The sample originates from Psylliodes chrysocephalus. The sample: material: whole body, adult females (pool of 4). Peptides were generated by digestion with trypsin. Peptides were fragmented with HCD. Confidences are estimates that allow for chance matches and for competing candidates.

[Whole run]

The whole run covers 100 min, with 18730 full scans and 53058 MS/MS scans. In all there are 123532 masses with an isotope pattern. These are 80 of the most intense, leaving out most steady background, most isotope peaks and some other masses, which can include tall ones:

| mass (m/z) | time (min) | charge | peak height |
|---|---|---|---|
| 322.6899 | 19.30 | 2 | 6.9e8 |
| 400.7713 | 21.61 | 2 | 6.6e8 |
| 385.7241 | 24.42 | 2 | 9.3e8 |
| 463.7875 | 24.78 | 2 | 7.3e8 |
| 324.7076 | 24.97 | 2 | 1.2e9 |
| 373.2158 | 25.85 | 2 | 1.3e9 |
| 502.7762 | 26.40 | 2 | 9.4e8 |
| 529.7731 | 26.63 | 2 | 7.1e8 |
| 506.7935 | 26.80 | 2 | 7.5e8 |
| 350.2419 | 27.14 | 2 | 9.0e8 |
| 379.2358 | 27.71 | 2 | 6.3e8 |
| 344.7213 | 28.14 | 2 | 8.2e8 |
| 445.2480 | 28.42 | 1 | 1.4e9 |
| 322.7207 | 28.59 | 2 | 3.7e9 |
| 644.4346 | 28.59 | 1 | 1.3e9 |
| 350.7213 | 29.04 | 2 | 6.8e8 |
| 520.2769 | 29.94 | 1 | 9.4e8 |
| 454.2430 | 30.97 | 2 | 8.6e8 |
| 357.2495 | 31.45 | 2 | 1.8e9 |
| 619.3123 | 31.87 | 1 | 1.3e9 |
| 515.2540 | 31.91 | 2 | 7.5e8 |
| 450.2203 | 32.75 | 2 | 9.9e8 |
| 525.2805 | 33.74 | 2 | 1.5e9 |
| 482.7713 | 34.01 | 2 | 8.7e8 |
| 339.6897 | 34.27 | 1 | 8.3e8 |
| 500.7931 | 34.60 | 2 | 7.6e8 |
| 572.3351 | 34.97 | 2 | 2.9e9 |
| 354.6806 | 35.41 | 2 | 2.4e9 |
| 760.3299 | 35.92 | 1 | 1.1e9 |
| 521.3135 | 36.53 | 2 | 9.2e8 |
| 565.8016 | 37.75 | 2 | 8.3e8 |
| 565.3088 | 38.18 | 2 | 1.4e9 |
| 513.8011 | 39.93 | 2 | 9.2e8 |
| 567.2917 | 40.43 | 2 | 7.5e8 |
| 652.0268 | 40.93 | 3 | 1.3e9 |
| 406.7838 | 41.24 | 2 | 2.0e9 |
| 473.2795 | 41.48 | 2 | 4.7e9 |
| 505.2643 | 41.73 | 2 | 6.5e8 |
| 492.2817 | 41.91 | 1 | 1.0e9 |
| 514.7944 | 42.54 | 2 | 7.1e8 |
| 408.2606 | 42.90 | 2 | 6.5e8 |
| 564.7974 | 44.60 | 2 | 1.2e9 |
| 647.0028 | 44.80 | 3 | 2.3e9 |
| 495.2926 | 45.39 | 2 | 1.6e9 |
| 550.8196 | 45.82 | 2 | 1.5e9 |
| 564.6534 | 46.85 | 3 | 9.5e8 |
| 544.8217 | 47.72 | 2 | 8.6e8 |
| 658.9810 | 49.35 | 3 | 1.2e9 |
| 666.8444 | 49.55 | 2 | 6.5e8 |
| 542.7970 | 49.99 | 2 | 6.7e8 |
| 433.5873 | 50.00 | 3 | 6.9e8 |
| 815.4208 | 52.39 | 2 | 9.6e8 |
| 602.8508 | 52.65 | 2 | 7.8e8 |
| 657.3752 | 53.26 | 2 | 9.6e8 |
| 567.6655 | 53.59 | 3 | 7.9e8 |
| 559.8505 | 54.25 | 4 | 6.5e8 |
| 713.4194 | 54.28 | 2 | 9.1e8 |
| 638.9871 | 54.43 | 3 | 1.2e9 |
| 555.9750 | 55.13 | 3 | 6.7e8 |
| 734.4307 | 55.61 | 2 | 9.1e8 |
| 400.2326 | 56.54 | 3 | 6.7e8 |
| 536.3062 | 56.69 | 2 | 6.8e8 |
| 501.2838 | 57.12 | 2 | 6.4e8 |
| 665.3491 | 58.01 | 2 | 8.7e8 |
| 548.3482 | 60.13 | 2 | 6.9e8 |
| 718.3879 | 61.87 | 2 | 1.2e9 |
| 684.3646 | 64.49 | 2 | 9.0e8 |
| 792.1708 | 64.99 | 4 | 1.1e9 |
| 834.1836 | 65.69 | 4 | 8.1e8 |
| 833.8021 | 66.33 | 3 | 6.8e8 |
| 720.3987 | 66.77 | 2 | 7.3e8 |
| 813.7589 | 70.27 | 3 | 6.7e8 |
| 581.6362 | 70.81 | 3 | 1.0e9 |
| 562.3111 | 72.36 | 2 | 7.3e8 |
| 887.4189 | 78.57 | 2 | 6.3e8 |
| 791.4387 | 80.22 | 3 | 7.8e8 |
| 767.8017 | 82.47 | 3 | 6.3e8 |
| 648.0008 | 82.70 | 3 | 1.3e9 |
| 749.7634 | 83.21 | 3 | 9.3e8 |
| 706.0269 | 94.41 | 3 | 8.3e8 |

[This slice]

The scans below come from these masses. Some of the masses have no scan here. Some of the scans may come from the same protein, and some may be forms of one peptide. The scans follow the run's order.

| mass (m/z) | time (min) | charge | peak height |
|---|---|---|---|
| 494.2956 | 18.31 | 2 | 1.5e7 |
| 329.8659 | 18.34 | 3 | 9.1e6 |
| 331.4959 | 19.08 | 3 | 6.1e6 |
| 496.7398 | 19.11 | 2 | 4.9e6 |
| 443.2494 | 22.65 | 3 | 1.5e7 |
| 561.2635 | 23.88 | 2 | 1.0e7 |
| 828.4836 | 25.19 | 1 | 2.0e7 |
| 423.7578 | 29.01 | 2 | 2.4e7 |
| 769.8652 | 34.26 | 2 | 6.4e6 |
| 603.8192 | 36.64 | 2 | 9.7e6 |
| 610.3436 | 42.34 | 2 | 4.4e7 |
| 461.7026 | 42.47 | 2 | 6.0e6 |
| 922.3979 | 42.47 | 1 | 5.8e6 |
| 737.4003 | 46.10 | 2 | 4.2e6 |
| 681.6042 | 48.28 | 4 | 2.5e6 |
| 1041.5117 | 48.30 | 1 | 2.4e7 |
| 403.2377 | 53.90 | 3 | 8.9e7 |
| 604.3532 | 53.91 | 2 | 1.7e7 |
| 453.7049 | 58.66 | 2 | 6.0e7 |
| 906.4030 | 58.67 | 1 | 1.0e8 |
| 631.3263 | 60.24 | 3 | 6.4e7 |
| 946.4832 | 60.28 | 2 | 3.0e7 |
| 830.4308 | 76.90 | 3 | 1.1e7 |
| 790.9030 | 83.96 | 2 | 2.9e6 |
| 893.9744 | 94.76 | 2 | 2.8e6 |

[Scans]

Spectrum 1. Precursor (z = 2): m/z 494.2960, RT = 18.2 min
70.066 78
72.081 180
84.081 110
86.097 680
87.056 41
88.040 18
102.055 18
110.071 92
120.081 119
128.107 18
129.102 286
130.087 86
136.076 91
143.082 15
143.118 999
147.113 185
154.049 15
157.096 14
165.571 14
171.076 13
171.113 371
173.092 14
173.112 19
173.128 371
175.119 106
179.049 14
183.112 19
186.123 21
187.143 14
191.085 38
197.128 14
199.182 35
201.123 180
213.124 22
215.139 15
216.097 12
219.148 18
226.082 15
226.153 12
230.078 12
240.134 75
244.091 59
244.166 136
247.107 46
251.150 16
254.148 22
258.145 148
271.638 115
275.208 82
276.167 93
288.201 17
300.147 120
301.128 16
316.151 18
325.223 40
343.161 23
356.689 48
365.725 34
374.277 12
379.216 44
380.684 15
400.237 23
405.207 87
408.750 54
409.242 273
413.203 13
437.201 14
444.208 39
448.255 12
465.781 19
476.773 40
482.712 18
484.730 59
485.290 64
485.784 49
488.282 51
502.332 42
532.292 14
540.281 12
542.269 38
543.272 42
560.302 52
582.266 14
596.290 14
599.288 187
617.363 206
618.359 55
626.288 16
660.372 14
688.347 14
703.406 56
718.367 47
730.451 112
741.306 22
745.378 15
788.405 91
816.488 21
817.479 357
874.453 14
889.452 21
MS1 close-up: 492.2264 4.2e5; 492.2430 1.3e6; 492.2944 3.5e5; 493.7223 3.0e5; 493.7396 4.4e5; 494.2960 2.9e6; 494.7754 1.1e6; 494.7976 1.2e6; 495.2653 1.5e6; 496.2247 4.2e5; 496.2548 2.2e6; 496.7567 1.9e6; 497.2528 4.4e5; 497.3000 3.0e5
Peptide: GLSIDQVKK
Estimated probability: 0.99
Protein: Calcium-transporting ATPase (PSYICH_LOCUS15424, A0A9P0DBF1)
Marked peaks: 143.118 is a(2) | 86.097 is immonium L/I | 171.113 is b(2) | 173.128 is int(LS-CO) | 817.479 is y(7) | 129.102 is y(1)-H2O | 409.242 is y(7)(2+) | 617.363 is y(5) | 147.113 is y(1) | 72.081 is immonium V | 201.123 is int(LS) | 258.145 is b(3) | 730.451 is y(6) | 84.081 is immonium K-NH3 | 130.087 is y(1)-NH3 | 275.208 is y(2) | 240.134 is b(3)-H2O | 485.290 is prec-H2O(2+) | 244.091 is int(DQ) | 485.784 is prec-NH3(2+) | 502.332 is y(4) | 444.208 is int(SIDQ) | 365.725 is y(6)(2+) | 400.237 is y(7)-H2O(2+) | 343.161 is int(DQV) | 183.112 is int(LS-H2O) | 465.781 is y(8)(2+) | 88.040 is immonium D | 316.151 is int(SID) | 374.277 is y(3) | 216.097 is int(DQ-CO)

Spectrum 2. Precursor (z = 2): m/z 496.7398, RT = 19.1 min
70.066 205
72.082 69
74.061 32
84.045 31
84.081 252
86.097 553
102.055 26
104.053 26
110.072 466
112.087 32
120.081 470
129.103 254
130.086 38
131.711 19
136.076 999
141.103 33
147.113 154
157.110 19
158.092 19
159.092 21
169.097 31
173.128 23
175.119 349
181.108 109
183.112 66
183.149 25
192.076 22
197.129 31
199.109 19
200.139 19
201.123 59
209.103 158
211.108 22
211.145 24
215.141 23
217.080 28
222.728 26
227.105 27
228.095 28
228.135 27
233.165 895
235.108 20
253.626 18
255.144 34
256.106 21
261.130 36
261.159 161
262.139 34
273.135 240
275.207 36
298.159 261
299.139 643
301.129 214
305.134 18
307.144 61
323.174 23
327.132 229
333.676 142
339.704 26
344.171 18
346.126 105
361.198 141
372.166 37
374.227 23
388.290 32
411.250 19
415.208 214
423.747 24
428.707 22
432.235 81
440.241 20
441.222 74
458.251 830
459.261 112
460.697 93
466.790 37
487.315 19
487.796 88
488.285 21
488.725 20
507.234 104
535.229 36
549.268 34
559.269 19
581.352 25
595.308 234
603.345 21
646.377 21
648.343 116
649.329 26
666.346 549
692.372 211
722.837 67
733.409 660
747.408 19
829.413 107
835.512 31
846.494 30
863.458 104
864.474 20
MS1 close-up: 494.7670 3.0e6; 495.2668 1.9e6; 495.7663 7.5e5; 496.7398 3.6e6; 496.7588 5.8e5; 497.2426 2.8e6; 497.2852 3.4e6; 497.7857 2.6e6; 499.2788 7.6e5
Peptide: YYAHPWR
Estimated probability: 0.99
Protein: NADH dehydrogenase [ubiquinone] 1 alpha subcomplex subunit 9, mitochondrial (PSYICH_LOCUS11014, A0A9P0GI26)
Marked peaks: 136.076 is immonium Y | 458.251 is y(3) | 299.139 is a(2) | 666.346 is y(5) | 110.072 is immonium H | 175.119 is y(1) | 298.159 is y(4)(2+) | 595.308 is y(4) | 327.132 is b(2) | 415.208 is y(6)(2+) | 70.066 is immonium P | 209.103 is int(AH) | 333.676 is y(5)(2+) | 361.198 is y(2) | 181.108 is int(AH-CO) | 829.413 is y(6) | 507.234 is a(4) | 441.222 is y(3)-NH3 | 372.166 is int(YAH) | 535.229 is b(4) | 112.087 is immonium R-NH3 | 159.092 is immonium W | 440.241 is y(3)-H2O | 235.108 is int(YA) | 158.092 is y(1)-NH3 | 157.110 is y(1)-H2O | 344.171 is y(2)-NH3
Probably mixed in: FISEELKK (2+, m/z 497.28): 147.113 is y(1) | 261.159 is b(2) | 275.207 is y(2) | 388.290 is y(3) | 646.377 is y(5) | 733.409 is y(6) | 846.494 is y(7)

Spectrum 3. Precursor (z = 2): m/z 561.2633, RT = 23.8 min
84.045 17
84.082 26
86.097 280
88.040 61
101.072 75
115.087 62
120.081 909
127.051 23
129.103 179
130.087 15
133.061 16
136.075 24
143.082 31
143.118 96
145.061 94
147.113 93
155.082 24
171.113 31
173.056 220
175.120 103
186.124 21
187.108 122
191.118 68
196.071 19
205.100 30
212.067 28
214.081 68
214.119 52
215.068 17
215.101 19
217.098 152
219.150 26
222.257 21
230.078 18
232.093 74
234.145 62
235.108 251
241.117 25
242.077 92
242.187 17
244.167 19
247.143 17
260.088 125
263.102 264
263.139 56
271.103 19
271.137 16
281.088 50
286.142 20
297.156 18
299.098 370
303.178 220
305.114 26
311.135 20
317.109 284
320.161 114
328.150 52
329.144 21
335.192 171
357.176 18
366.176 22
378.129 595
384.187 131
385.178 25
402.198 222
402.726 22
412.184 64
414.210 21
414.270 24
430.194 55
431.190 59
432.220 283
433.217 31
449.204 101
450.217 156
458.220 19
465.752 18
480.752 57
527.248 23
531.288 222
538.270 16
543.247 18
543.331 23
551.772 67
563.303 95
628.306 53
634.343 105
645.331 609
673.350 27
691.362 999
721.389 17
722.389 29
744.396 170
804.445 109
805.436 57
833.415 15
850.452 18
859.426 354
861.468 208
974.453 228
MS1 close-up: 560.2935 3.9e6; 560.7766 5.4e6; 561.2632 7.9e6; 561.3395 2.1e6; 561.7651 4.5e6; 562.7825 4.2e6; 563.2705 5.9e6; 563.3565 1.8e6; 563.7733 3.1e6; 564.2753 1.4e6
Peptide: FDDVNVEGAR
Estimated probability: 0.99
Protein: NADH dehydrogenase [ubiquinone] 1 alpha subcomplex subunit 9, mitochondrial (PSYICH_LOCUS11014, A0A9P0GI26)
Marked peaks: 120.081 is immonium F | 645.331 is y(6) | 378.129 is b(3) | 859.426 is y(8) | 432.220 is y(4) | 263.102 is b(2) | 235.108 is a(2) | 974.453 is y(9) | 531.288 is y(5) | 303.178 is y(3) | 744.396 is y(7) | 175.120 is y(1) | 88.040 is immonium D | 628.306 is y(6)-NH3 | 414.210 is y(4)-H2O | 329.144 is int(DVN) | 286.142 is int(VEG) | 357.176 is int(VEGA) | 84.045 is immonium E-H2O
Probably mixed in: DGSGIGAIDTSK (2+, m/z 560.78): 147.113 is y(1) | 173.056 is b(2) | 234.145 is y(2) | 260.088 is b(3) | 317.109 is b(4) | 335.192 is y(3) | 430.194 is b(5) | 450.217 is y(4) | 563.303 is y(5) | 634.343 is y(6) | 691.362 is y(7) | 804.445 is y(8) | 861.468 is y(9)

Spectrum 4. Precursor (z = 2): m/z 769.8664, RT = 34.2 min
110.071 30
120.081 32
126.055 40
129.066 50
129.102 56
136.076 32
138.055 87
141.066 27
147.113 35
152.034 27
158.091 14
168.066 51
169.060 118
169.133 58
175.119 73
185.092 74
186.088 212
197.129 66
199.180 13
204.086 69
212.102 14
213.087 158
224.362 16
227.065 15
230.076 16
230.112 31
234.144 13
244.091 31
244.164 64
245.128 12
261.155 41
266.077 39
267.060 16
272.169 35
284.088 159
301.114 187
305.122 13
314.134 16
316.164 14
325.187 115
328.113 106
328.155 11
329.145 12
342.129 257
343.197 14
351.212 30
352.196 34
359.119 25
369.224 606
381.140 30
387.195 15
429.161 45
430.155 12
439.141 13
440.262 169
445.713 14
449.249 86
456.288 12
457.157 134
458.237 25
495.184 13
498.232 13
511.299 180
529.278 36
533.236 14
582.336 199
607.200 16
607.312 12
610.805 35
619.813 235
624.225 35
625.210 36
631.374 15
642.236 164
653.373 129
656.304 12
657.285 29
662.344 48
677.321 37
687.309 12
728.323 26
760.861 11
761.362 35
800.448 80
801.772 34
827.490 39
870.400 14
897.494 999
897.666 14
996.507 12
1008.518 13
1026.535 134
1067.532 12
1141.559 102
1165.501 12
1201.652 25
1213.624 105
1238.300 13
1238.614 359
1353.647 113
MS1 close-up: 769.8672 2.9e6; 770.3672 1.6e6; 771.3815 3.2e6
Peptide: GQDPDEPFAAAAPPR
Estimated probability: 0.99
Protein: NADH dehydrogenase [ubiquinone] 1 alpha subcomplex subunit 9, mitochondrial (PSYICH_LOCUS11014, A0A9P0GI26)
Marked peaks: 897.494 is y(9) | 369.224 is y(3) | 1238.614 is y(12) | 342.129 is int(PDE) | 619.813 is y(12)(2+) | 186.088 is b(2) | 582.336 is y(6) | 301.114 is b(3) | 511.299 is y(5) | 440.262 is y(4) | 642.236 is b(6) | 284.088 is b(3)-NH3 | 213.087 is int(DP) | 1026.535 is y(10) | 457.157 is int(DPDE) | 653.373 is y(7) | 169.060 is b(2)-NH3 | 1353.647 is y(13) | 328.113 is int(DPD) | 1141.559 is y(11) | 449.249 is y(9)(2+) | 800.448 is y(8) | 185.092 is int(DP-CO) | 175.119 is y(1) | 677.321 is y(13)(2+) | 529.278 is int(PFAAAA) | 625.210 is b(6)-NH3 | 624.225 is b(6)-H2O | 610.805 is y(12)-H2O(2+) | 272.169 is y(2) | 352.196 is y(3)-NH3 | 120.081 is immonium F | 244.091 is int(QD) | 351.212 is y(3)-H2O | 381.140 is b(4)-NH3 | 657.285 is int(PDEPFA) | 458.237 is int(PFAAA) | 316.164 is int(PFA) | 158.091 is a(2) | 1008.518 is y(10)-H2O | 495.184 is b(5)-H2O | 245.128 is int(PF) | 760.861 is prec-H2O(2+)

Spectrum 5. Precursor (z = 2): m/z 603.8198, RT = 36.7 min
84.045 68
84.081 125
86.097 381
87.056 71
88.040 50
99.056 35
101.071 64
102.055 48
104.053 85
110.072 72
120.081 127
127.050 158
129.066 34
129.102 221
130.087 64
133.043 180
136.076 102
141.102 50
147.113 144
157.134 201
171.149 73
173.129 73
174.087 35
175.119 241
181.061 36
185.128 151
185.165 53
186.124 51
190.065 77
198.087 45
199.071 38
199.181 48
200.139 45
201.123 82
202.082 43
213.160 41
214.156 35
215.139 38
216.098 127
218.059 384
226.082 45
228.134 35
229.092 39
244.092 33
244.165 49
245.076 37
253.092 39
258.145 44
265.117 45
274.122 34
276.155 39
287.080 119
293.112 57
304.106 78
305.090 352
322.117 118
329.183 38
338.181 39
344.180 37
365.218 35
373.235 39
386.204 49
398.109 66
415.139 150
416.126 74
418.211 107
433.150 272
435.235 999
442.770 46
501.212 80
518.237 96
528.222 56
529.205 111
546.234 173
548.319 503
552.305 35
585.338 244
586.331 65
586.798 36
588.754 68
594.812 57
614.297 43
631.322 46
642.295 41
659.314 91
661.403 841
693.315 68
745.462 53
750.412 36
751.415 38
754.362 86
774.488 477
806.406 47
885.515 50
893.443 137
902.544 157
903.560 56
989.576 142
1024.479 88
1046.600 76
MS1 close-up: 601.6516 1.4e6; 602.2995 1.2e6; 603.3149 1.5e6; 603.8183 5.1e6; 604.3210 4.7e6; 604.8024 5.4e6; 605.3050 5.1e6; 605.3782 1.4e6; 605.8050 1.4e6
Peptide: C(cam)GSQIIIPYR
Estimated probability: 0.99
Protein: NADH dehydrogenase [ubiquinone] 1 alpha subcomplex subunit 9, mitochondrial (PSYICH_LOCUS11014, A0A9P0GI26)
Marked peaks: 435.235 is y(3) | 661.403 is y(5) | 548.319 is y(4) | 774.488 is y(6) | 218.059 is b(2) | 86.097 is immonium L/I | 305.090 is b(3) | 433.150 is b(4) | 175.119 is y(1) | 133.043 is a(1) | 546.234 is b(5) | 902.544 is y(7) | 415.139 is b(4)-H2O | 989.576 is y(8) | 216.098 is int(SQ) | 287.080 is b(3)-H2O | 529.205 is b(5)-NH3 | 418.211 is y(3)-NH3 | 136.076 is immonium Y | 518.237 is a(5) | 659.314 is b(6) | 190.065 is a(2) | 1046.600 is y(9) | 416.126 is b(4)-NH3 | 84.045 is immonium Q-NH3 | 101.071 is immonium Q | 594.812 is prec-H2O(2+) | 528.222 is b(5)-H2O | 885.515 is y(7)-NH3 | 386.204 is int(GSQI) | 631.322 is a(6) | 198.087 is int(SQ-H2O) | 642.295 is b(6)-NH3 | 338.181 is y(2) | 329.183 is int(SQI)

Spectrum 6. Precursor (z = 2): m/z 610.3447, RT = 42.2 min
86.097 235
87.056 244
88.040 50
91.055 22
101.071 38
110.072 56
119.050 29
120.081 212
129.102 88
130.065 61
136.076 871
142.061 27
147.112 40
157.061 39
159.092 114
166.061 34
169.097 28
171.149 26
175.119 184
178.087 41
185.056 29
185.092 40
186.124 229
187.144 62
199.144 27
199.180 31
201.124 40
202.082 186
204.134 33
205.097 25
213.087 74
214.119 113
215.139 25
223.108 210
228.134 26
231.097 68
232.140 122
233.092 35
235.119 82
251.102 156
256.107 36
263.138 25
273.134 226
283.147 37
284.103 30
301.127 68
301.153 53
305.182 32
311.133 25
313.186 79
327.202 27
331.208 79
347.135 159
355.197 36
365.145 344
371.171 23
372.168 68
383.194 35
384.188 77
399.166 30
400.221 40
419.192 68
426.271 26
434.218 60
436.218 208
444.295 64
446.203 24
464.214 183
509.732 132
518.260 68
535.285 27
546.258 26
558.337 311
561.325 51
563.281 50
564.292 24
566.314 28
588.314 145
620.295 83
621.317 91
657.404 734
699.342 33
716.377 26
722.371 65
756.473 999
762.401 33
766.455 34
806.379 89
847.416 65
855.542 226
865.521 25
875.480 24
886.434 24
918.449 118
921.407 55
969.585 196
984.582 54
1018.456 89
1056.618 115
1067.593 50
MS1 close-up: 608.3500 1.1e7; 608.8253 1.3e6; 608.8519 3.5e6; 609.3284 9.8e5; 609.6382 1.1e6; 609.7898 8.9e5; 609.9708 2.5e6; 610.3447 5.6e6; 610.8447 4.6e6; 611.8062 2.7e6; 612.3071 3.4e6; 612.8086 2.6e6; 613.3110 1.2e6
Peptide: YSNVVVNLVGR
Estimated probability: 0.99
Protein: NADH dehydrogenase [ubiquinone] 1 alpha subcomplex subunit 9, mitochondrial (PSYICH_LOCUS11014, A0A9P0GI26)
Marked peaks: 756.473 is y(7) | 136.076 is immonium Y | 657.404 is y(6) | 365.145 is b(3) | 558.337 is y(5) | 87.056 is immonium N | 86.097 is immonium L/I | 186.124 is int(NV-CO) | 855.542 is y(8) | 223.108 is a(2) | 436.218 is a(4) | 969.585 is y(9) | 202.082 is int(SN) | 175.119 is y(1) | 464.214 is b(4) | 347.135 is b(3)-H2O | 251.102 is b(2) | 232.140 is y(2) | 1056.618 is y(10) | 214.119 is int(NV) | 313.186 is int(NVV) | 331.208 is y(3) | 444.295 is y(4) | 301.153 is int(SNV) | 563.281 is b(5) | 400.221 is int(SNVV) | 233.092 is b(2)-H2O | 199.144 is int(VV) | 535.285 is a(5) | 327.202 is int(VNL) | 171.149 is int(VV-CO) | 228.134 is int(NL) | 546.258 is b(5)-NH3 | 426.271 is int(VVNL) | 446.203 is b(4)-H2O
Probably mixed in: NWAMQPWSAK (2+, m/z 609.79): 147.112 is y(1) | 301.127 is b(2) | 305.182 is y(3) | 372.168 is b(3) | 588.314 is y(5) | 716.377 is y(6) | 847.416 is y(7) | 918.449 is y(8)

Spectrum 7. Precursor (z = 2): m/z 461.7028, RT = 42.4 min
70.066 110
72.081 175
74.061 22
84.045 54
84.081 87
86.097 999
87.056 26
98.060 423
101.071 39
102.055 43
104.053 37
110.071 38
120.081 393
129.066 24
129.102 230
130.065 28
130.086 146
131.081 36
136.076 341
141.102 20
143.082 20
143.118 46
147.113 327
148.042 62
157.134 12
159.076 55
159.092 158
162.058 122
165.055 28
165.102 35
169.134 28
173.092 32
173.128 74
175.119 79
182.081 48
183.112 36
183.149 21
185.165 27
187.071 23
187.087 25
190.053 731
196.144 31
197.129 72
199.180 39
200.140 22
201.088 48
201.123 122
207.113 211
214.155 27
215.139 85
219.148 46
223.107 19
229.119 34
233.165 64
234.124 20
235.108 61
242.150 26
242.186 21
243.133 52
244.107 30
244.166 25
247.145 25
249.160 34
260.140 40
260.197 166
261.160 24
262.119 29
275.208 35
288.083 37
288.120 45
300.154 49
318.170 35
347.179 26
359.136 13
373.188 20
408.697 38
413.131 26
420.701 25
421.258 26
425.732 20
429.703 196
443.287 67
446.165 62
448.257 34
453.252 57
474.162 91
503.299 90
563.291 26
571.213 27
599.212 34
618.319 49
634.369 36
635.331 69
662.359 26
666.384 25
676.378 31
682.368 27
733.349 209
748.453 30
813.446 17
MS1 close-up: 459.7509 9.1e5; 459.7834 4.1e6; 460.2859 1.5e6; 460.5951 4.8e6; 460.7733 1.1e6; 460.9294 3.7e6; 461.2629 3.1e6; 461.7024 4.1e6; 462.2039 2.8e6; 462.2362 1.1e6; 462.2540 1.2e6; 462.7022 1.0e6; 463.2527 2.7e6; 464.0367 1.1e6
Peptide: (ac)-M(ox)DDGWIK
Estimated probability: 0.98
Protein: Calcium-transporting ATPase (PSYICH_LOCUS15424, A0A9P0DBF1)
Marked peaks: 86.097 is immonium L/I | 190.053 is b(1) | 147.113 is y(1) | 129.102 is y(1)-H2O | 733.349 is y(6) | 429.703 is prec-CH4SO(2+) | 260.197 is y(2) | 159.092 is immonium W | 130.086 is y(1)-NH3 | 162.058 is a(1) | 474.162 is int(DDGW) | 503.299 is y(4) | 84.081 is immonium K-NH3 | 618.319 is y(5) | 288.083 is int(DDG) | 104.053 is immonium M | 599.212 is b(5)-CH4SO | 413.131 is b(4)-CH4SO | 242.186 is y(2)-H2O | 359.136 is int(DGW)

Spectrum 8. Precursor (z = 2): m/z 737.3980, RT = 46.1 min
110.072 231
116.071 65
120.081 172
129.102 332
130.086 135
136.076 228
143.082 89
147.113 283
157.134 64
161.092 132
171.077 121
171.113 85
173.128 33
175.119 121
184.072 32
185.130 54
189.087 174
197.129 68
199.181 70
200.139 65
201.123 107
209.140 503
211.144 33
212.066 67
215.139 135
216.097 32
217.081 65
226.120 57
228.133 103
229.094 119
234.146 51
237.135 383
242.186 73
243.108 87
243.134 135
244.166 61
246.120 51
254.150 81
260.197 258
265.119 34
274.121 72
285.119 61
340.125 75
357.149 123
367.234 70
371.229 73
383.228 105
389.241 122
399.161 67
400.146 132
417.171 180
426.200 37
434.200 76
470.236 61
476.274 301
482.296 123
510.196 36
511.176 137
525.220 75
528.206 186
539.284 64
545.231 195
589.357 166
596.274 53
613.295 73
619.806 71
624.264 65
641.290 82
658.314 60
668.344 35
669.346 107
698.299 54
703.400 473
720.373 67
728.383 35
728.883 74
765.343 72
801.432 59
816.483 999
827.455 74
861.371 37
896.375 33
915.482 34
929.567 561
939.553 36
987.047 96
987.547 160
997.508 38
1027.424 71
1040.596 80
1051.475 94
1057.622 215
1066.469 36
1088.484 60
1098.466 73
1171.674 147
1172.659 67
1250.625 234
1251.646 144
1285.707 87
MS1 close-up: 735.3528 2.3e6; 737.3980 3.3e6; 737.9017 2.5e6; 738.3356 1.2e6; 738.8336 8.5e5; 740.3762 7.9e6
Peptide: STNNQILNLSELK
Estimated probability: 0.99
Protein: NADH dehydrogenase [ubiquinone] 1 alpha subcomplex subunit 9, mitochondrial (PSYICH_LOCUS11014, A0A9P0GI26)
Marked peaks: 816.483 is y(7) | 929.567 is y(8) | 703.400 is y(6) | 129.102 is y(1)-H2O | 476.274 is y(4) | 147.113 is y(1) | 260.197 is y(2) | 1057.622 is y(9) | 545.231 is b(5) | 528.206 is b(5)-NH3 | 417.171 is b(4) | 189.087 is b(2) | 589.357 is y(5) | 1171.674 is y(10) | 130.086 is y(1)-NH3 | 243.134 is int(EL) | 215.139 is int(EL-CO) | 400.146 is b(4)-NH3 | 161.092 is a(2) | 389.241 is y(3) | 171.077 is b(2)-H2O | 229.094 is int(NN) | 201.123 is int(LS) | 228.133 is int(LN) | 243.108 is int(NQ) | 1285.707 is y(11) | 641.290 is b(6)-NH3 | 1040.596 is y(9)-NH3 | 728.883 is prec-NH3(2+) | 242.186 is y(2)-H2O | 371.229 is y(3)-H2O | 399.161 is b(4)-H2O | 217.081 is int(SE) | 200.139 is int(LN-CO) | 470.236 is int(NNQI) | 285.119 is b(3)-H2O | 658.314 is b(6) | 728.383 is prec-H2O(2+) | 173.128 is int(LS-CO) | 216.097 is int(TN)

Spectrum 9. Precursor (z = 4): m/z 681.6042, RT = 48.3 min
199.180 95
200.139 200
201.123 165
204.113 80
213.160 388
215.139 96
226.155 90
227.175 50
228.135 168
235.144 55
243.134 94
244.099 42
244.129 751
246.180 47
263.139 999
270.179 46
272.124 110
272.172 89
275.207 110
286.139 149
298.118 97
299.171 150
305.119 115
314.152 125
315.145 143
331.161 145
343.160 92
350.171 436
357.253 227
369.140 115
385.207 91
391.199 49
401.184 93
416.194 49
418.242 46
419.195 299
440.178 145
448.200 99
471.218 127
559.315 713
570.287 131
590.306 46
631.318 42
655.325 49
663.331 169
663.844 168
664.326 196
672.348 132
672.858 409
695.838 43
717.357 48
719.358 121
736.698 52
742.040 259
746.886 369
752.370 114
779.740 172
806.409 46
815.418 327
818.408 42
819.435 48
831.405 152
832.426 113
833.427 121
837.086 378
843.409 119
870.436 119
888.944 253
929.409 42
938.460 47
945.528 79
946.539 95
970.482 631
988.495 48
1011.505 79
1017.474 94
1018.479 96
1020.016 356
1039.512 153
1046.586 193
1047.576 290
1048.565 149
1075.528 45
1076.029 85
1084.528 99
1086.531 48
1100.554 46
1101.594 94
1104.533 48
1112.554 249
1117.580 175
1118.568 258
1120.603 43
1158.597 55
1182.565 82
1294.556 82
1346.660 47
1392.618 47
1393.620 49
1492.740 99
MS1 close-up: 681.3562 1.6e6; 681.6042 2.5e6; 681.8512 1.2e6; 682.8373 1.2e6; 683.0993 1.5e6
Peptide: LVGDLGQVYFHPYDLRDEESIKK via the M+2 peak
Estimated probability: 0.99
Protein: NADH dehydrogenase [ubiquinone] 1 alpha subcomplex subunit 9, mitochondrial (PSYICH_LOCUS11014, A0A9P0GI26)
Marked peaks: 559.315 is y(9)(2+) | 970.482 is y(15)(2+) | 213.160 is b(2) | 837.086 is y(21)(3+) | 746.886 is y(12)(2+) | 1020.016 is y(16)(2+) | 815.418 is y(13)(2+) | 742.040 is y(18)(3+) | 888.944 is y(14)(2+) | 1112.554 is y(18)(2+) | 779.740 is y(19)(3+) | 663.844 is b(12)(2+) | 831.405 is y(7)-NH3 | 299.171 is int(LGQ) | 286.139 is int(GDL) | 272.124 is int(VGD) | 275.207 is y(2) | 448.200 is int(YFH) | 343.160 is int(GDLG) | 385.207 is b(4) | 1011.505 is y(16)-NH3(2+) | 655.325 is b(12)-NH3(2+) | 391.199 is int(QVY) | 270.179 is b(3) | 806.409 is y(13)-H2O(2+)

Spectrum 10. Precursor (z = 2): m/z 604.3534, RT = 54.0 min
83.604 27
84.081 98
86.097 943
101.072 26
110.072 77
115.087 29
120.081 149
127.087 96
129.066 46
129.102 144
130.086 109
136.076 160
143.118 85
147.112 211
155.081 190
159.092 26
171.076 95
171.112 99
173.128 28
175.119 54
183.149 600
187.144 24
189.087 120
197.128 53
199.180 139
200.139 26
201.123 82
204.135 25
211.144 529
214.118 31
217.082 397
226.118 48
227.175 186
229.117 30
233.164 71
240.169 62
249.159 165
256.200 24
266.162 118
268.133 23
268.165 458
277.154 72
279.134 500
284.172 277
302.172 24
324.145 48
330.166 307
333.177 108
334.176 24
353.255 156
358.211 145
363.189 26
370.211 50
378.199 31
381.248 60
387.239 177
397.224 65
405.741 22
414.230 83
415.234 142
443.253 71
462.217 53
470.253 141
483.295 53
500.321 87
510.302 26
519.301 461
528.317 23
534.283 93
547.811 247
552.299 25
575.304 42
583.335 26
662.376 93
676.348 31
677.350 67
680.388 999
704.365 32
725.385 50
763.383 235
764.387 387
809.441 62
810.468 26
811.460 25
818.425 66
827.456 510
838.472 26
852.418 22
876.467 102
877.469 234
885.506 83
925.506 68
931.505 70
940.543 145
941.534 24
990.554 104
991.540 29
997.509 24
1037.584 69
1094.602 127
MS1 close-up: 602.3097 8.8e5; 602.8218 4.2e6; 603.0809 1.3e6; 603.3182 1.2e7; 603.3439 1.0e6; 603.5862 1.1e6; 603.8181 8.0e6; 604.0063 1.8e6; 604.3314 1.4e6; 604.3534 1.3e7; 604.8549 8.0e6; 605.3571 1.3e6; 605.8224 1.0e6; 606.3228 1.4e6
Peptide: IGPLFPLWHK
Estimated probability: 0.99
Protein: NADH dehydrogenase [ubiquinone] 1 alpha subcomplex subunit 9, mitochondrial (PSYICH_LOCUS11014, A0A9P0GI26)
Marked peaks: 680.388 is y(5) | 86.097 is immonium L/I | 183.149 is int(PL-CO) | 211.144 is int(PL) | 827.456 is y(6) | 519.301 is y(8)(2+) | 268.165 is b(3) | 284.172 is y(2) | 547.811 is y(9)(2+) | 147.112 is y(1) | 155.081 is int(GP) | 353.255 is a(4) | 120.081 is immonium F | 358.211 is int(PLF) | 940.543 is y(7) | 129.102 is y(1)-H2O | 415.234 is int(GPLF) | 470.253 is y(3) | 1094.602 is y(9) | 266.162 is y(2)-H2O | 130.086 is y(1)-NH3 | 171.112 is b(2) | 84.081 is immonium K-NH3 | 127.087 is int(GP-CO) | 534.283 is int(PLWH) | 500.321 is a(5) | 143.118 is a(2) | 414.230 is y(6)(2+) | 110.072 is immonium H | 1037.584 is y(8) | 397.224 is int(PLW) | 240.169 is a(3) | 381.248 is b(4) | 324.145 is int(WH) | 159.092 is immonium W | 510.302 is b(5)-H2O | 583.335 is y(4) | 528.317 is b(5)
Probably mixed in: TDLLSTLEGEK (2+, m/z 603.32): 217.082 is b(2) | 330.166 is b(3) | 333.177 is y(3) | 443.253 is b(4) | 462.217 is y(4) | 575.304 is y(5) | 676.348 is y(6) | 763.383 is y(7) | 876.467 is y(8)

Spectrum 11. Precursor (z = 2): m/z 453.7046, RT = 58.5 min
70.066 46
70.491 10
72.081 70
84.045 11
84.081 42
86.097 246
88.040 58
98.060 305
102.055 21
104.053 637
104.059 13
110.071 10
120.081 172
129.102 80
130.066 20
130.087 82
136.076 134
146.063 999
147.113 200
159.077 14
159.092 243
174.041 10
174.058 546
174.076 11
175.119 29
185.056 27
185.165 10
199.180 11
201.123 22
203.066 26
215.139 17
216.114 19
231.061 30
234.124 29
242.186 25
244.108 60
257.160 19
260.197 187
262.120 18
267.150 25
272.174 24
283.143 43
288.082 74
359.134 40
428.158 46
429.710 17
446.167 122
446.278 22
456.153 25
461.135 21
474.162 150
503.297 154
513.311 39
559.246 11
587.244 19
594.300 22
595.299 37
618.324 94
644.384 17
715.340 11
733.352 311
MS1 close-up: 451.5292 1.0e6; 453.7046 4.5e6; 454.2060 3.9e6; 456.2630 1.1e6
Relative to scan 7, this peptide measures about 16.00 Da lighter. Shared peaks include that scan's y(1), y(2), y(4), y(5) and y(6). Shifted by that mass: that scan's b(1) to 174.058.
Peptide: (ac)-MDDGWIK
Estimated probability: 0.99
Protein: Calcium-transporting ATPase (PSYICH_LOCUS15424, A0A9P0DBF1)
Marked peaks: 146.063 is a(1) | 104.053 is immonium M | 174.058 is b(1) | 733.352 is y(6) | 86.097 is immonium L/I | 159.092 is immonium W | 147.113 is y(1) | 260.197 is y(2) | 503.297 is y(4) | 474.162 is int(DDGW) | 618.324 is y(5) | 130.087 is y(1)-NH3 | 129.102 is y(1)-H2O | 288.082 is int(DDG) | 244.108 is int(GW) | 88.040 is immonium D | 84.081 is immonium K-NH3 | 359.134 is int(DGW) | 231.061 is int(DD) | 203.066 is int(DD-CO) | 242.186 is y(2)-H2O | 446.278 is y(3) | 461.135 is b(4) | 216.114 is int(GW-CO) | 715.340 is y(6)-H2O

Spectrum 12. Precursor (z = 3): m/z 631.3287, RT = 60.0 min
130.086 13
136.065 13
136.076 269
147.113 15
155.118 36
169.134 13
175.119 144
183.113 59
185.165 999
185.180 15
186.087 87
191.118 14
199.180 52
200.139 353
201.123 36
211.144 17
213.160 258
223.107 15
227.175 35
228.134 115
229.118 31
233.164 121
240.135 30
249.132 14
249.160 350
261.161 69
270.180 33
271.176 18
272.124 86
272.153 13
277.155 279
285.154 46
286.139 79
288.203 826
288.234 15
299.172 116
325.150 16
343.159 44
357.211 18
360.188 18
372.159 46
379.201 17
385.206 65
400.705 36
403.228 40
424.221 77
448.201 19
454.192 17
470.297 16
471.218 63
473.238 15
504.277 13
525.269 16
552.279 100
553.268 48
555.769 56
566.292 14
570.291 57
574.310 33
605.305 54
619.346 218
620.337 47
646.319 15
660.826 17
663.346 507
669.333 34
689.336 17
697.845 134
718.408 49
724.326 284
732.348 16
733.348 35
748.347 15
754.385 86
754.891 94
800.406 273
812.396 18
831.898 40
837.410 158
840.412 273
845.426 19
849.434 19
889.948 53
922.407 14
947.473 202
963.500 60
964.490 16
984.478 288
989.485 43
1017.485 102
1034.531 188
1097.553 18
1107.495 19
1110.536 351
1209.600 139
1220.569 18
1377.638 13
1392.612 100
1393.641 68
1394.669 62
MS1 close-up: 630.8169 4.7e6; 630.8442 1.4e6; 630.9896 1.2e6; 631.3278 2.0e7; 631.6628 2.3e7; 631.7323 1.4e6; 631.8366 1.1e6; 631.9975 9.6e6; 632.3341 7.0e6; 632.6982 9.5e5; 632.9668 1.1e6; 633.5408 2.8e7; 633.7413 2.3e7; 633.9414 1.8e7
Peptide: LVGDLGQVYFHPYDLR
Estimated probability: 0.99
Protein: NADH dehydrogenase [ubiquinone] 1 alpha subcomplex subunit 9, mitochondrial (PSYICH_LOCUS11014, A0A9P0GI26)
Marked peaks: 185.165 is a(2) | 288.203 is y(2) | 663.346 is y(5) | 200.139 is int(QV-CO) | 1110.536 is y(8) | 840.412 is y(14)(2+) | 800.406 is y(6) | 136.076 is immonium Y | 213.160 is b(2) | 947.473 is y(7) | 175.119 is y(1) | 1209.600 is y(9) | 697.845 is y(11)(2+) | 299.172 is int(LGQ) | 228.134 is int(QV) | 754.891 is y(12)(2+) M+1 | 186.087 is int(GQ) | 272.124 is int(VGD) | 754.385 is y(12)(2+) | 286.139 is int(GDL) | 385.206 is b(4) | 1394.669 is y(11) | 555.769 is y(8)(2+) | 605.305 is y(9)(2+) | 889.948 is y(15)(2+) | 285.154 is int(GQV) | 343.159 is int(GDLG) | 403.228 is y(3) | 831.898 is y(14)-NH3(2+) | 400.705 is y(6)(2+) | 201.123 is int(DL-CO) | 669.333 is y(10)(2+) | 270.180 is b(3) | 229.118 is int(DL) | 357.211 is a(4) | 271.176 is y(2)-NH3 | 660.826 is y(10)-NH3(2+) | 689.336 is y(11)-NH3(2+) | 646.319 is y(5)-NH3 | 566.292 is y(4)

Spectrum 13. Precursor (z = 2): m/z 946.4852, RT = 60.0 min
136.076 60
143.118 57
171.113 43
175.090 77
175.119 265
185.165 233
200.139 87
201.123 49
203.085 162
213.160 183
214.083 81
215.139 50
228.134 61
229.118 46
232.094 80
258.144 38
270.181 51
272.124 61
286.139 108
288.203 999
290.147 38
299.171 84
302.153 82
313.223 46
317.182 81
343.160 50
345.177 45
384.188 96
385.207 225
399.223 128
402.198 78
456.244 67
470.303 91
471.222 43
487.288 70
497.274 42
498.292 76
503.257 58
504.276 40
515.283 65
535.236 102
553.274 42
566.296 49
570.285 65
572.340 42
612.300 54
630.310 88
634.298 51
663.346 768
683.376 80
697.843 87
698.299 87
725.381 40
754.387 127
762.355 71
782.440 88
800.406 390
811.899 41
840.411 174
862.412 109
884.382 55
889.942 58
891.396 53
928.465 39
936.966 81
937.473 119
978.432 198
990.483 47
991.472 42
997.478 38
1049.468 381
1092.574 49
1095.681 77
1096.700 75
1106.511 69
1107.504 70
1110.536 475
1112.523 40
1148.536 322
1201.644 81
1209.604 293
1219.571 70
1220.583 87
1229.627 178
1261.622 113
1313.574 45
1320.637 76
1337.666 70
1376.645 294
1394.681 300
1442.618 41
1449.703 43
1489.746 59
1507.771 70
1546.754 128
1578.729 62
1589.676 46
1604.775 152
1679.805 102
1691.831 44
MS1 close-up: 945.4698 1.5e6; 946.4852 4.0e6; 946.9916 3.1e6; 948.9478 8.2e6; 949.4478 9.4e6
Same neutral mass as scan 12, at another charge and at about the same time. Shared peaks include scan 12's y(6), y(8), y(9), y(11), y(11)(2+), y(12)(2+), y(14)(2+) and y(15)(2+).
Peptide: LVGDLGQVYFHPYDLR
Estimated probability: 0.99
Protein: NADH dehydrogenase [ubiquinone] 1 alpha subcomplex subunit 9, mitochondrial (PSYICH_LOCUS11014, A0A9P0GI26)
Marked peaks: 288.203 is y(2) | 663.346 is y(5) | 1110.536 is y(8) | 800.406 is y(6) | 1394.681 is y(11) | 1209.604 is y(9) | 175.119 is y(1) | 185.165 is a(2) | 385.207 is b(4) | 213.160 is b(2) | 1229.627 is b(11) | 840.411 is y(14)(2+) | 1604.775 is b(14) | 754.387 is y(12)(2+) | 937.473 is prec-H2O(2+) | 286.139 is int(GDL) | 1679.805 is y(14) | 782.440 is b(8) | 697.843 is y(11)(2+) | 200.139 is int(QV-CO) | 299.171 is int(LGQ) | 683.376 is b(7) | 1320.637 is y(10)-NH3 | 498.292 is b(5) | 1507.771 is y(12) | 1337.666 is y(10) | 272.124 is int(VGD) | 228.134 is int(QV) | 136.076 is immonium Y | 1489.746 is b(13) | 889.942 is y(15)(2+) | 143.118 is int(LG-CO) | 270.181 is b(3) | 343.160 is int(GDLG) | 1092.574 is b(10) | 566.296 is y(4) | 201.123 is int(DL-CO) | 229.118 is int(DL) | 171.113 is int(LG) | 811.899 is y(13)(2+)

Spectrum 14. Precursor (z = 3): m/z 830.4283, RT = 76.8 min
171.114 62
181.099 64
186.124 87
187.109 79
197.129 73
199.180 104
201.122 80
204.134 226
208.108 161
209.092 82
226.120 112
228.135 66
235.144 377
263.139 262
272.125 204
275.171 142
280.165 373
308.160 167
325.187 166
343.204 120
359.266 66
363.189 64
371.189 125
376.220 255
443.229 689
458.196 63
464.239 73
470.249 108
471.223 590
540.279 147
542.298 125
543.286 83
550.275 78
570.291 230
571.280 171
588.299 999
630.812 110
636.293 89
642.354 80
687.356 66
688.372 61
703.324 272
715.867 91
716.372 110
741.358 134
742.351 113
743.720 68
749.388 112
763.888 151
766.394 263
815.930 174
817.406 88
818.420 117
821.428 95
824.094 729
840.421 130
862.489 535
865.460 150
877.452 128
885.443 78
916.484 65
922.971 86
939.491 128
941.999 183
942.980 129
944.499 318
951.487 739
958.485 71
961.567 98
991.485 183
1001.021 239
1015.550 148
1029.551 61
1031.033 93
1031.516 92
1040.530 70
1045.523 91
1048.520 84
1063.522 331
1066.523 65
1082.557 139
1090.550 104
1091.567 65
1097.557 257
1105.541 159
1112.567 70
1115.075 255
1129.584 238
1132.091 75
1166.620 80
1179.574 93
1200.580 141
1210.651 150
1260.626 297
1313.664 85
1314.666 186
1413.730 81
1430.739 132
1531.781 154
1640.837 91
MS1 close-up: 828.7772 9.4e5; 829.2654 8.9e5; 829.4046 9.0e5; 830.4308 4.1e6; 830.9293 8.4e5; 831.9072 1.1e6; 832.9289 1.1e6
Peptide: QPVYVGDVVTGIMNAIKDPDTAGK via the M+1 peak
Estimated probability: 0.90
Protein: NADH dehydrogenase [ubiquinone] 1 alpha subcomplex subunit 9, mitochondrial (PSYICH_LOCUS11014, A0A9P0GI26)
Marked peaks: 588.299 is y(6) | 951.487 is y(19)(2+) | 824.094 is prec-H2O(3+) | 471.223 is b(4)-NH3 | 235.144 is int(VY-CO) | 944.499 is y(9) | 1260.626 is y(12) | 703.324 is y(7) | 766.394 is y(15)(2+) | 263.139 is int(VY) | 1097.557 is b(11)-H2O | 376.220 is y(4) | 1001.021 is y(20)(2+) | 1129.584 is y(11) | 570.291 is b(5)-NH3 | 204.134 is y(2) | 272.125 is int(VGD) | 941.999 is b(18)-H2O(2+) | 815.930 is y(16)(2+) | 571.280 is y(6)-NH3 | 308.160 is b(3)-NH3 | 325.187 is b(3) | 208.108 is b(2)-H2O | 1531.781 is y(15) | 865.460 is y(17)(2+) | 1210.651 is b(12)-H2O | 1015.550 is y(10) | 275.171 is y(3) | 1082.557 is y(21)(2+) | 741.358 is b(7)-H2O | 1430.739 is y(14) | 840.421 is b(8)-H2O | 942.980 is y(19)-NH3(2+) | 939.491 is b(9)-H2O | 742.351 is b(7)-NH3 | 226.120 is b(2) | 716.372 is y(14)(2+) M+1 | 630.812 is y(12)(2+) | 1640.837 is b(16)-NH3 | 715.867 is y(14)(2+) | 186.124 is y(2)-H2O | 922.971 is y(18)(2+) | 1048.520 is b(20)-NH3(2+) | 209.092 is b(2)-NH3 | 201.122 is int(VT) | 187.109 is y(2)-NH3 | 1132.091 is y(22)(2+) | 197.129 is int(PV) | 464.239 is y(9)-NH3(2+) | 1112.567 is y(11)-NH3 | 1040.530 is b(10)-H2O | 687.356 is y(13)(2+) | 171.114 is int(GI)

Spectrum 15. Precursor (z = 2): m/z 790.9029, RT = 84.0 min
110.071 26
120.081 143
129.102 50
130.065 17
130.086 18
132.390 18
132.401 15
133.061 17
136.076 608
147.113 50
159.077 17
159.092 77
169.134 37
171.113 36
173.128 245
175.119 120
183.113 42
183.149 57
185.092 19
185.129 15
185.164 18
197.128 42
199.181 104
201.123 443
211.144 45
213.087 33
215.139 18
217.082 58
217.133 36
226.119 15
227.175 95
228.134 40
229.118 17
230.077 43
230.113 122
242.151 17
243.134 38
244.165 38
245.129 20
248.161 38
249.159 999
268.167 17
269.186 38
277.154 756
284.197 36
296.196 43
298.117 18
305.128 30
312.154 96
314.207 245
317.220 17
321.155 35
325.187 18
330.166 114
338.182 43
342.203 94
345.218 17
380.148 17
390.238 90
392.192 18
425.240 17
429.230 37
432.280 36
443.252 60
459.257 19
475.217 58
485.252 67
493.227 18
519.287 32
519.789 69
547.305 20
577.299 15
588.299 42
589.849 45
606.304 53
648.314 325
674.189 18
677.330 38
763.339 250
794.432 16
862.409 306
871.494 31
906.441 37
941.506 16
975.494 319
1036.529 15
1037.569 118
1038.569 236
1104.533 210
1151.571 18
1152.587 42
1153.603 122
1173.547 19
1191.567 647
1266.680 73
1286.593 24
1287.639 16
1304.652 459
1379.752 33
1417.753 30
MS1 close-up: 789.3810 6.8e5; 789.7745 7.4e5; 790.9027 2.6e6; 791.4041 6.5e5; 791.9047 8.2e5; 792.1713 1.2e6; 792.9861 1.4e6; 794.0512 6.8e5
Peptide: YLLSELVDYFYR
Estimated probability: 0.99
Protein: NADH dehydrogenase [ubiquinone] 1 alpha subcomplex subunit 9, mitochondrial (PSYICH_LOCUS11014, A0A9P0GI26)
Marked peaks: 249.159 is a(2) | 277.154 is b(2) | 1191.567 is y(9) | 136.076 is immonium Y | 1304.652 is y(10) | 201.123 is int(LS) | 648.314 is y(4) | 975.494 is y(7) | 862.409 is y(6) | 763.339 is y(5) | 173.128 is int(LS-CO) | 314.207 is int(LLS) | 1104.533 is y(8) | 120.081 is immonium F | 175.119 is y(1) | 330.166 is int(LSE) | 199.181 is int(LL-CO) | 312.154 is int(LSE-H2O) | 227.175 is int(LL) | 342.203 is int(ELV) | 390.238 is b(3) | 485.252 is y(3) | 443.252 is int(LLSE) | 217.082 is int(SE) | 338.182 is y(2) | 296.196 is int(LLS-H2O) | 588.299 is b(5)-H2O | 183.113 is int(LS-H2O) | 243.134 is int(EL) | 321.155 is y(2)-NH3 | 459.257 is b(4)-H2O | 1173.547 is y(9)-H2O | 215.139 is int(EL-CO)

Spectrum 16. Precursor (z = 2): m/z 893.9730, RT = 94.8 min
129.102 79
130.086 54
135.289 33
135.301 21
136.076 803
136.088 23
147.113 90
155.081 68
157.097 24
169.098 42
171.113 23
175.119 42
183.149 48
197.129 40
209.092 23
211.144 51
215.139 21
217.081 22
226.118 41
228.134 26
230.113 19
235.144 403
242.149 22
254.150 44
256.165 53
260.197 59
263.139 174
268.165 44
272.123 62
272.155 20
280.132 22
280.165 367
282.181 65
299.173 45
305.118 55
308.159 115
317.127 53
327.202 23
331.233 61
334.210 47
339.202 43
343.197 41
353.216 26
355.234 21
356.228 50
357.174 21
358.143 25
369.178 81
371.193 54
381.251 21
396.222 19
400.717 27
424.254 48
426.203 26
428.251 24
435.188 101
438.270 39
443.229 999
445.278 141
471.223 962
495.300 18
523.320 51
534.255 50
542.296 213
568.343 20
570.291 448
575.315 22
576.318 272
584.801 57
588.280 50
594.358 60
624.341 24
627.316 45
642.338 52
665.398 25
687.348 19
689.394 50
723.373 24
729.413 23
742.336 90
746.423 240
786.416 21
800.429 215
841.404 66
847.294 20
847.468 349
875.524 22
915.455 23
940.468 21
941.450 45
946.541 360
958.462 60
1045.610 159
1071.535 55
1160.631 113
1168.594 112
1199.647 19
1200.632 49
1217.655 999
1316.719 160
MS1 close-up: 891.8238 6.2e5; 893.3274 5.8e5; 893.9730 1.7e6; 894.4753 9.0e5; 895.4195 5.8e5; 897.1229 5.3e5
Peptide: (pyro)-QPVYVGDVVTGIMNAIK
Estimated probability: 0.99
Protein: NADH dehydrogenase [ubiquinone] 1 alpha subcomplex subunit 9, mitochondrial (PSYICH_LOCUS11014, A0A9P0GI26)
Marked peaks: 443.229 is a(4) | 1217.655 is y(12) | 471.223 is b(4) | 136.076 is immonium Y | 570.291 is b(5) | 235.144 is int(VY-CO) | 280.165 is a(3) | 946.541 is y(9) | 847.468 is y(8) | 576.318 is y(5) | 746.423 is y(7) | 542.296 is a(5) | 263.139 is int(VY) | 1316.719 is y(13) | 1045.610 is y(10) | 445.278 is y(4) | 308.159 is b(3) | 1160.631 is y(11) | 435.188 is int(YVGD) | 147.113 is y(1) | 742.336 is b(7) | 129.102 is y(1)-H2O | 841.404 is b(8) | 272.123 is int(VGD) | 331.233 is y(3) | 260.197 is y(2) | 371.193 is int(VGDV) | 130.086 is y(1)-NH3 | 317.127 is int(MNA) | 689.394 is y(6) | 1200.632 is y(12)-NH3 | 627.316 is b(6) | 299.173 is int(NAI) | 197.129 is int(PV) | 428.251 is y(4)-NH3 | 157.097 is int(VG) | 171.113 is int(GI) | 209.092 is b(2) | 940.468 is b(9) | 1199.647 is y(12)-H2O

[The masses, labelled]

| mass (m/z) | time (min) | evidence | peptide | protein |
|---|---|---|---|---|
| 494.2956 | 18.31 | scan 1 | GLSIDQVKK | Calcium-transporting ATPase (A0A9P0DBF1) |
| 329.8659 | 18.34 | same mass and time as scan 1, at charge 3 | GLSIDQVKK | Calcium-transporting ATPase (A0A9P0DBF1) |
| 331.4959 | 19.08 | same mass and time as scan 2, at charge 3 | YYAHPWR | NADH dehydrogenase [ubiquinone] 1 alpha subcomplex subunit 9, mitochondrial (A0A9P0GI26) |
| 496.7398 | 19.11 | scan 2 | YYAHPWR | NADH dehydrogenase [ubiquinone] 1 alpha subcomplex subunit 9, mitochondrial (A0A9P0GI26) |
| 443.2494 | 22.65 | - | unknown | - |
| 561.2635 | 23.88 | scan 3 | FDDVNVEGAR | NADH dehydrogenase [ubiquinone] 1 alpha subcomplex subunit 9, mitochondrial (A0A9P0GI26) |
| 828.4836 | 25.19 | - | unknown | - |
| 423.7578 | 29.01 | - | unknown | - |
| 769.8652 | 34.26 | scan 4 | GQDPDEPFAAAAPPR | NADH dehydrogenase [ubiquinone] 1 alpha subcomplex subunit 9, mitochondrial (A0A9P0GI26) |
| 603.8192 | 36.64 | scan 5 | C(cam)GSQIIIPYR | NADH dehydrogenase [ubiquinone] 1 alpha subcomplex subunit 9, mitochondrial (A0A9P0GI26) |
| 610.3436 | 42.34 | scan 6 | YSNVVVNLVGR | NADH dehydrogenase [ubiquinone] 1 alpha subcomplex subunit 9, mitochondrial (A0A9P0GI26) |
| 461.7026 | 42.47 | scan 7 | (ac)-M(ox)DDGWIK | Calcium-transporting ATPase (A0A9P0DBF1) |
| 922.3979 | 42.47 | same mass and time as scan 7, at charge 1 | (ac)-M(ox)DDGWIK | Calcium-transporting ATPase (A0A9P0DBF1) |
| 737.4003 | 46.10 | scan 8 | STNNQILNLSELK | NADH dehydrogenase [ubiquinone] 1 alpha subcomplex subunit 9, mitochondrial (A0A9P0GI26) |
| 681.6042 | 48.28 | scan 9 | LVGDLGQVYFHPYDLRDEESIKK via the M+2 peak | NADH dehydrogenase [ubiquinone] 1 alpha subcomplex subunit 9, mitochondrial (A0A9P0GI26) |
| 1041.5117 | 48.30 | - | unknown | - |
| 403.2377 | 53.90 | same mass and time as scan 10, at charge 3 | IGPLFPLWHK | NADH dehydrogenase [ubiquinone] 1 alpha subcomplex subunit 9, mitochondrial (A0A9P0GI26) |
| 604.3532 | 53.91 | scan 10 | IGPLFPLWHK | NADH dehydrogenase [ubiquinone] 1 alpha subcomplex subunit 9, mitochondrial (A0A9P0GI26) |
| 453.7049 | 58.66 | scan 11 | (ac)-MDDGWIK | Calcium-transporting ATPase (A0A9P0DBF1) |
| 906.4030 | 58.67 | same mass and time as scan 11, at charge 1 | (ac)-MDDGWIK | Calcium-transporting ATPase (A0A9P0DBF1) |
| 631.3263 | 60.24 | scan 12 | LVGDLGQVYFHPYDLR | NADH dehydrogenase [ubiquinone] 1 alpha subcomplex subunit 9, mitochondrial (A0A9P0GI26) |
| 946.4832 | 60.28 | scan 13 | LVGDLGQVYFHPYDLR | NADH dehydrogenase [ubiquinone] 1 alpha subcomplex subunit 9, mitochondrial (A0A9P0GI26) |
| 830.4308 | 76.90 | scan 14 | QPVYVGDVVTGIMNAIKDPDTAGK via the M+1 peak | NADH dehydrogenase [ubiquinone] 1 alpha subcomplex subunit 9, mitochondrial (A0A9P0GI26) |
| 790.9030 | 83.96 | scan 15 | YLLSELVDYFYR | NADH dehydrogenase [ubiquinone] 1 alpha subcomplex subunit 9, mitochondrial (A0A9P0GI26) |
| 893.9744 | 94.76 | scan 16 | (pyro)-QPVYVGDVVTGIMNAIK | NADH dehydrogenase [ubiquinone] 1 alpha subcomplex subunit 9, mitochondrial (A0A9P0GI26) |

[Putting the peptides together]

- Scans 1, 7 and 11: 2 peptides of Calcium-transporting ATPase (PSYICH_LOCUS15424, A0A9P0DBF1). These scans cover residues 1-7 and 23-31 of its 1001 residues.
- Scans 2, 3, 4, 5, 6, 8, 9, 10, 12, 13, 14, 15 and 16: 12 peptides of NADH dehydrogenase [ubiquinone] 1 alpha subcomplex subunit 9, mitochondrial (PSYICH_LOCUS11014, A0A9P0GI26). These scans cover residues 30-42, 76-85, 96-118, 122-132, 141-150, 224-230, 232-241, 248-271, 281-292 and 381-395 of its 399 residues.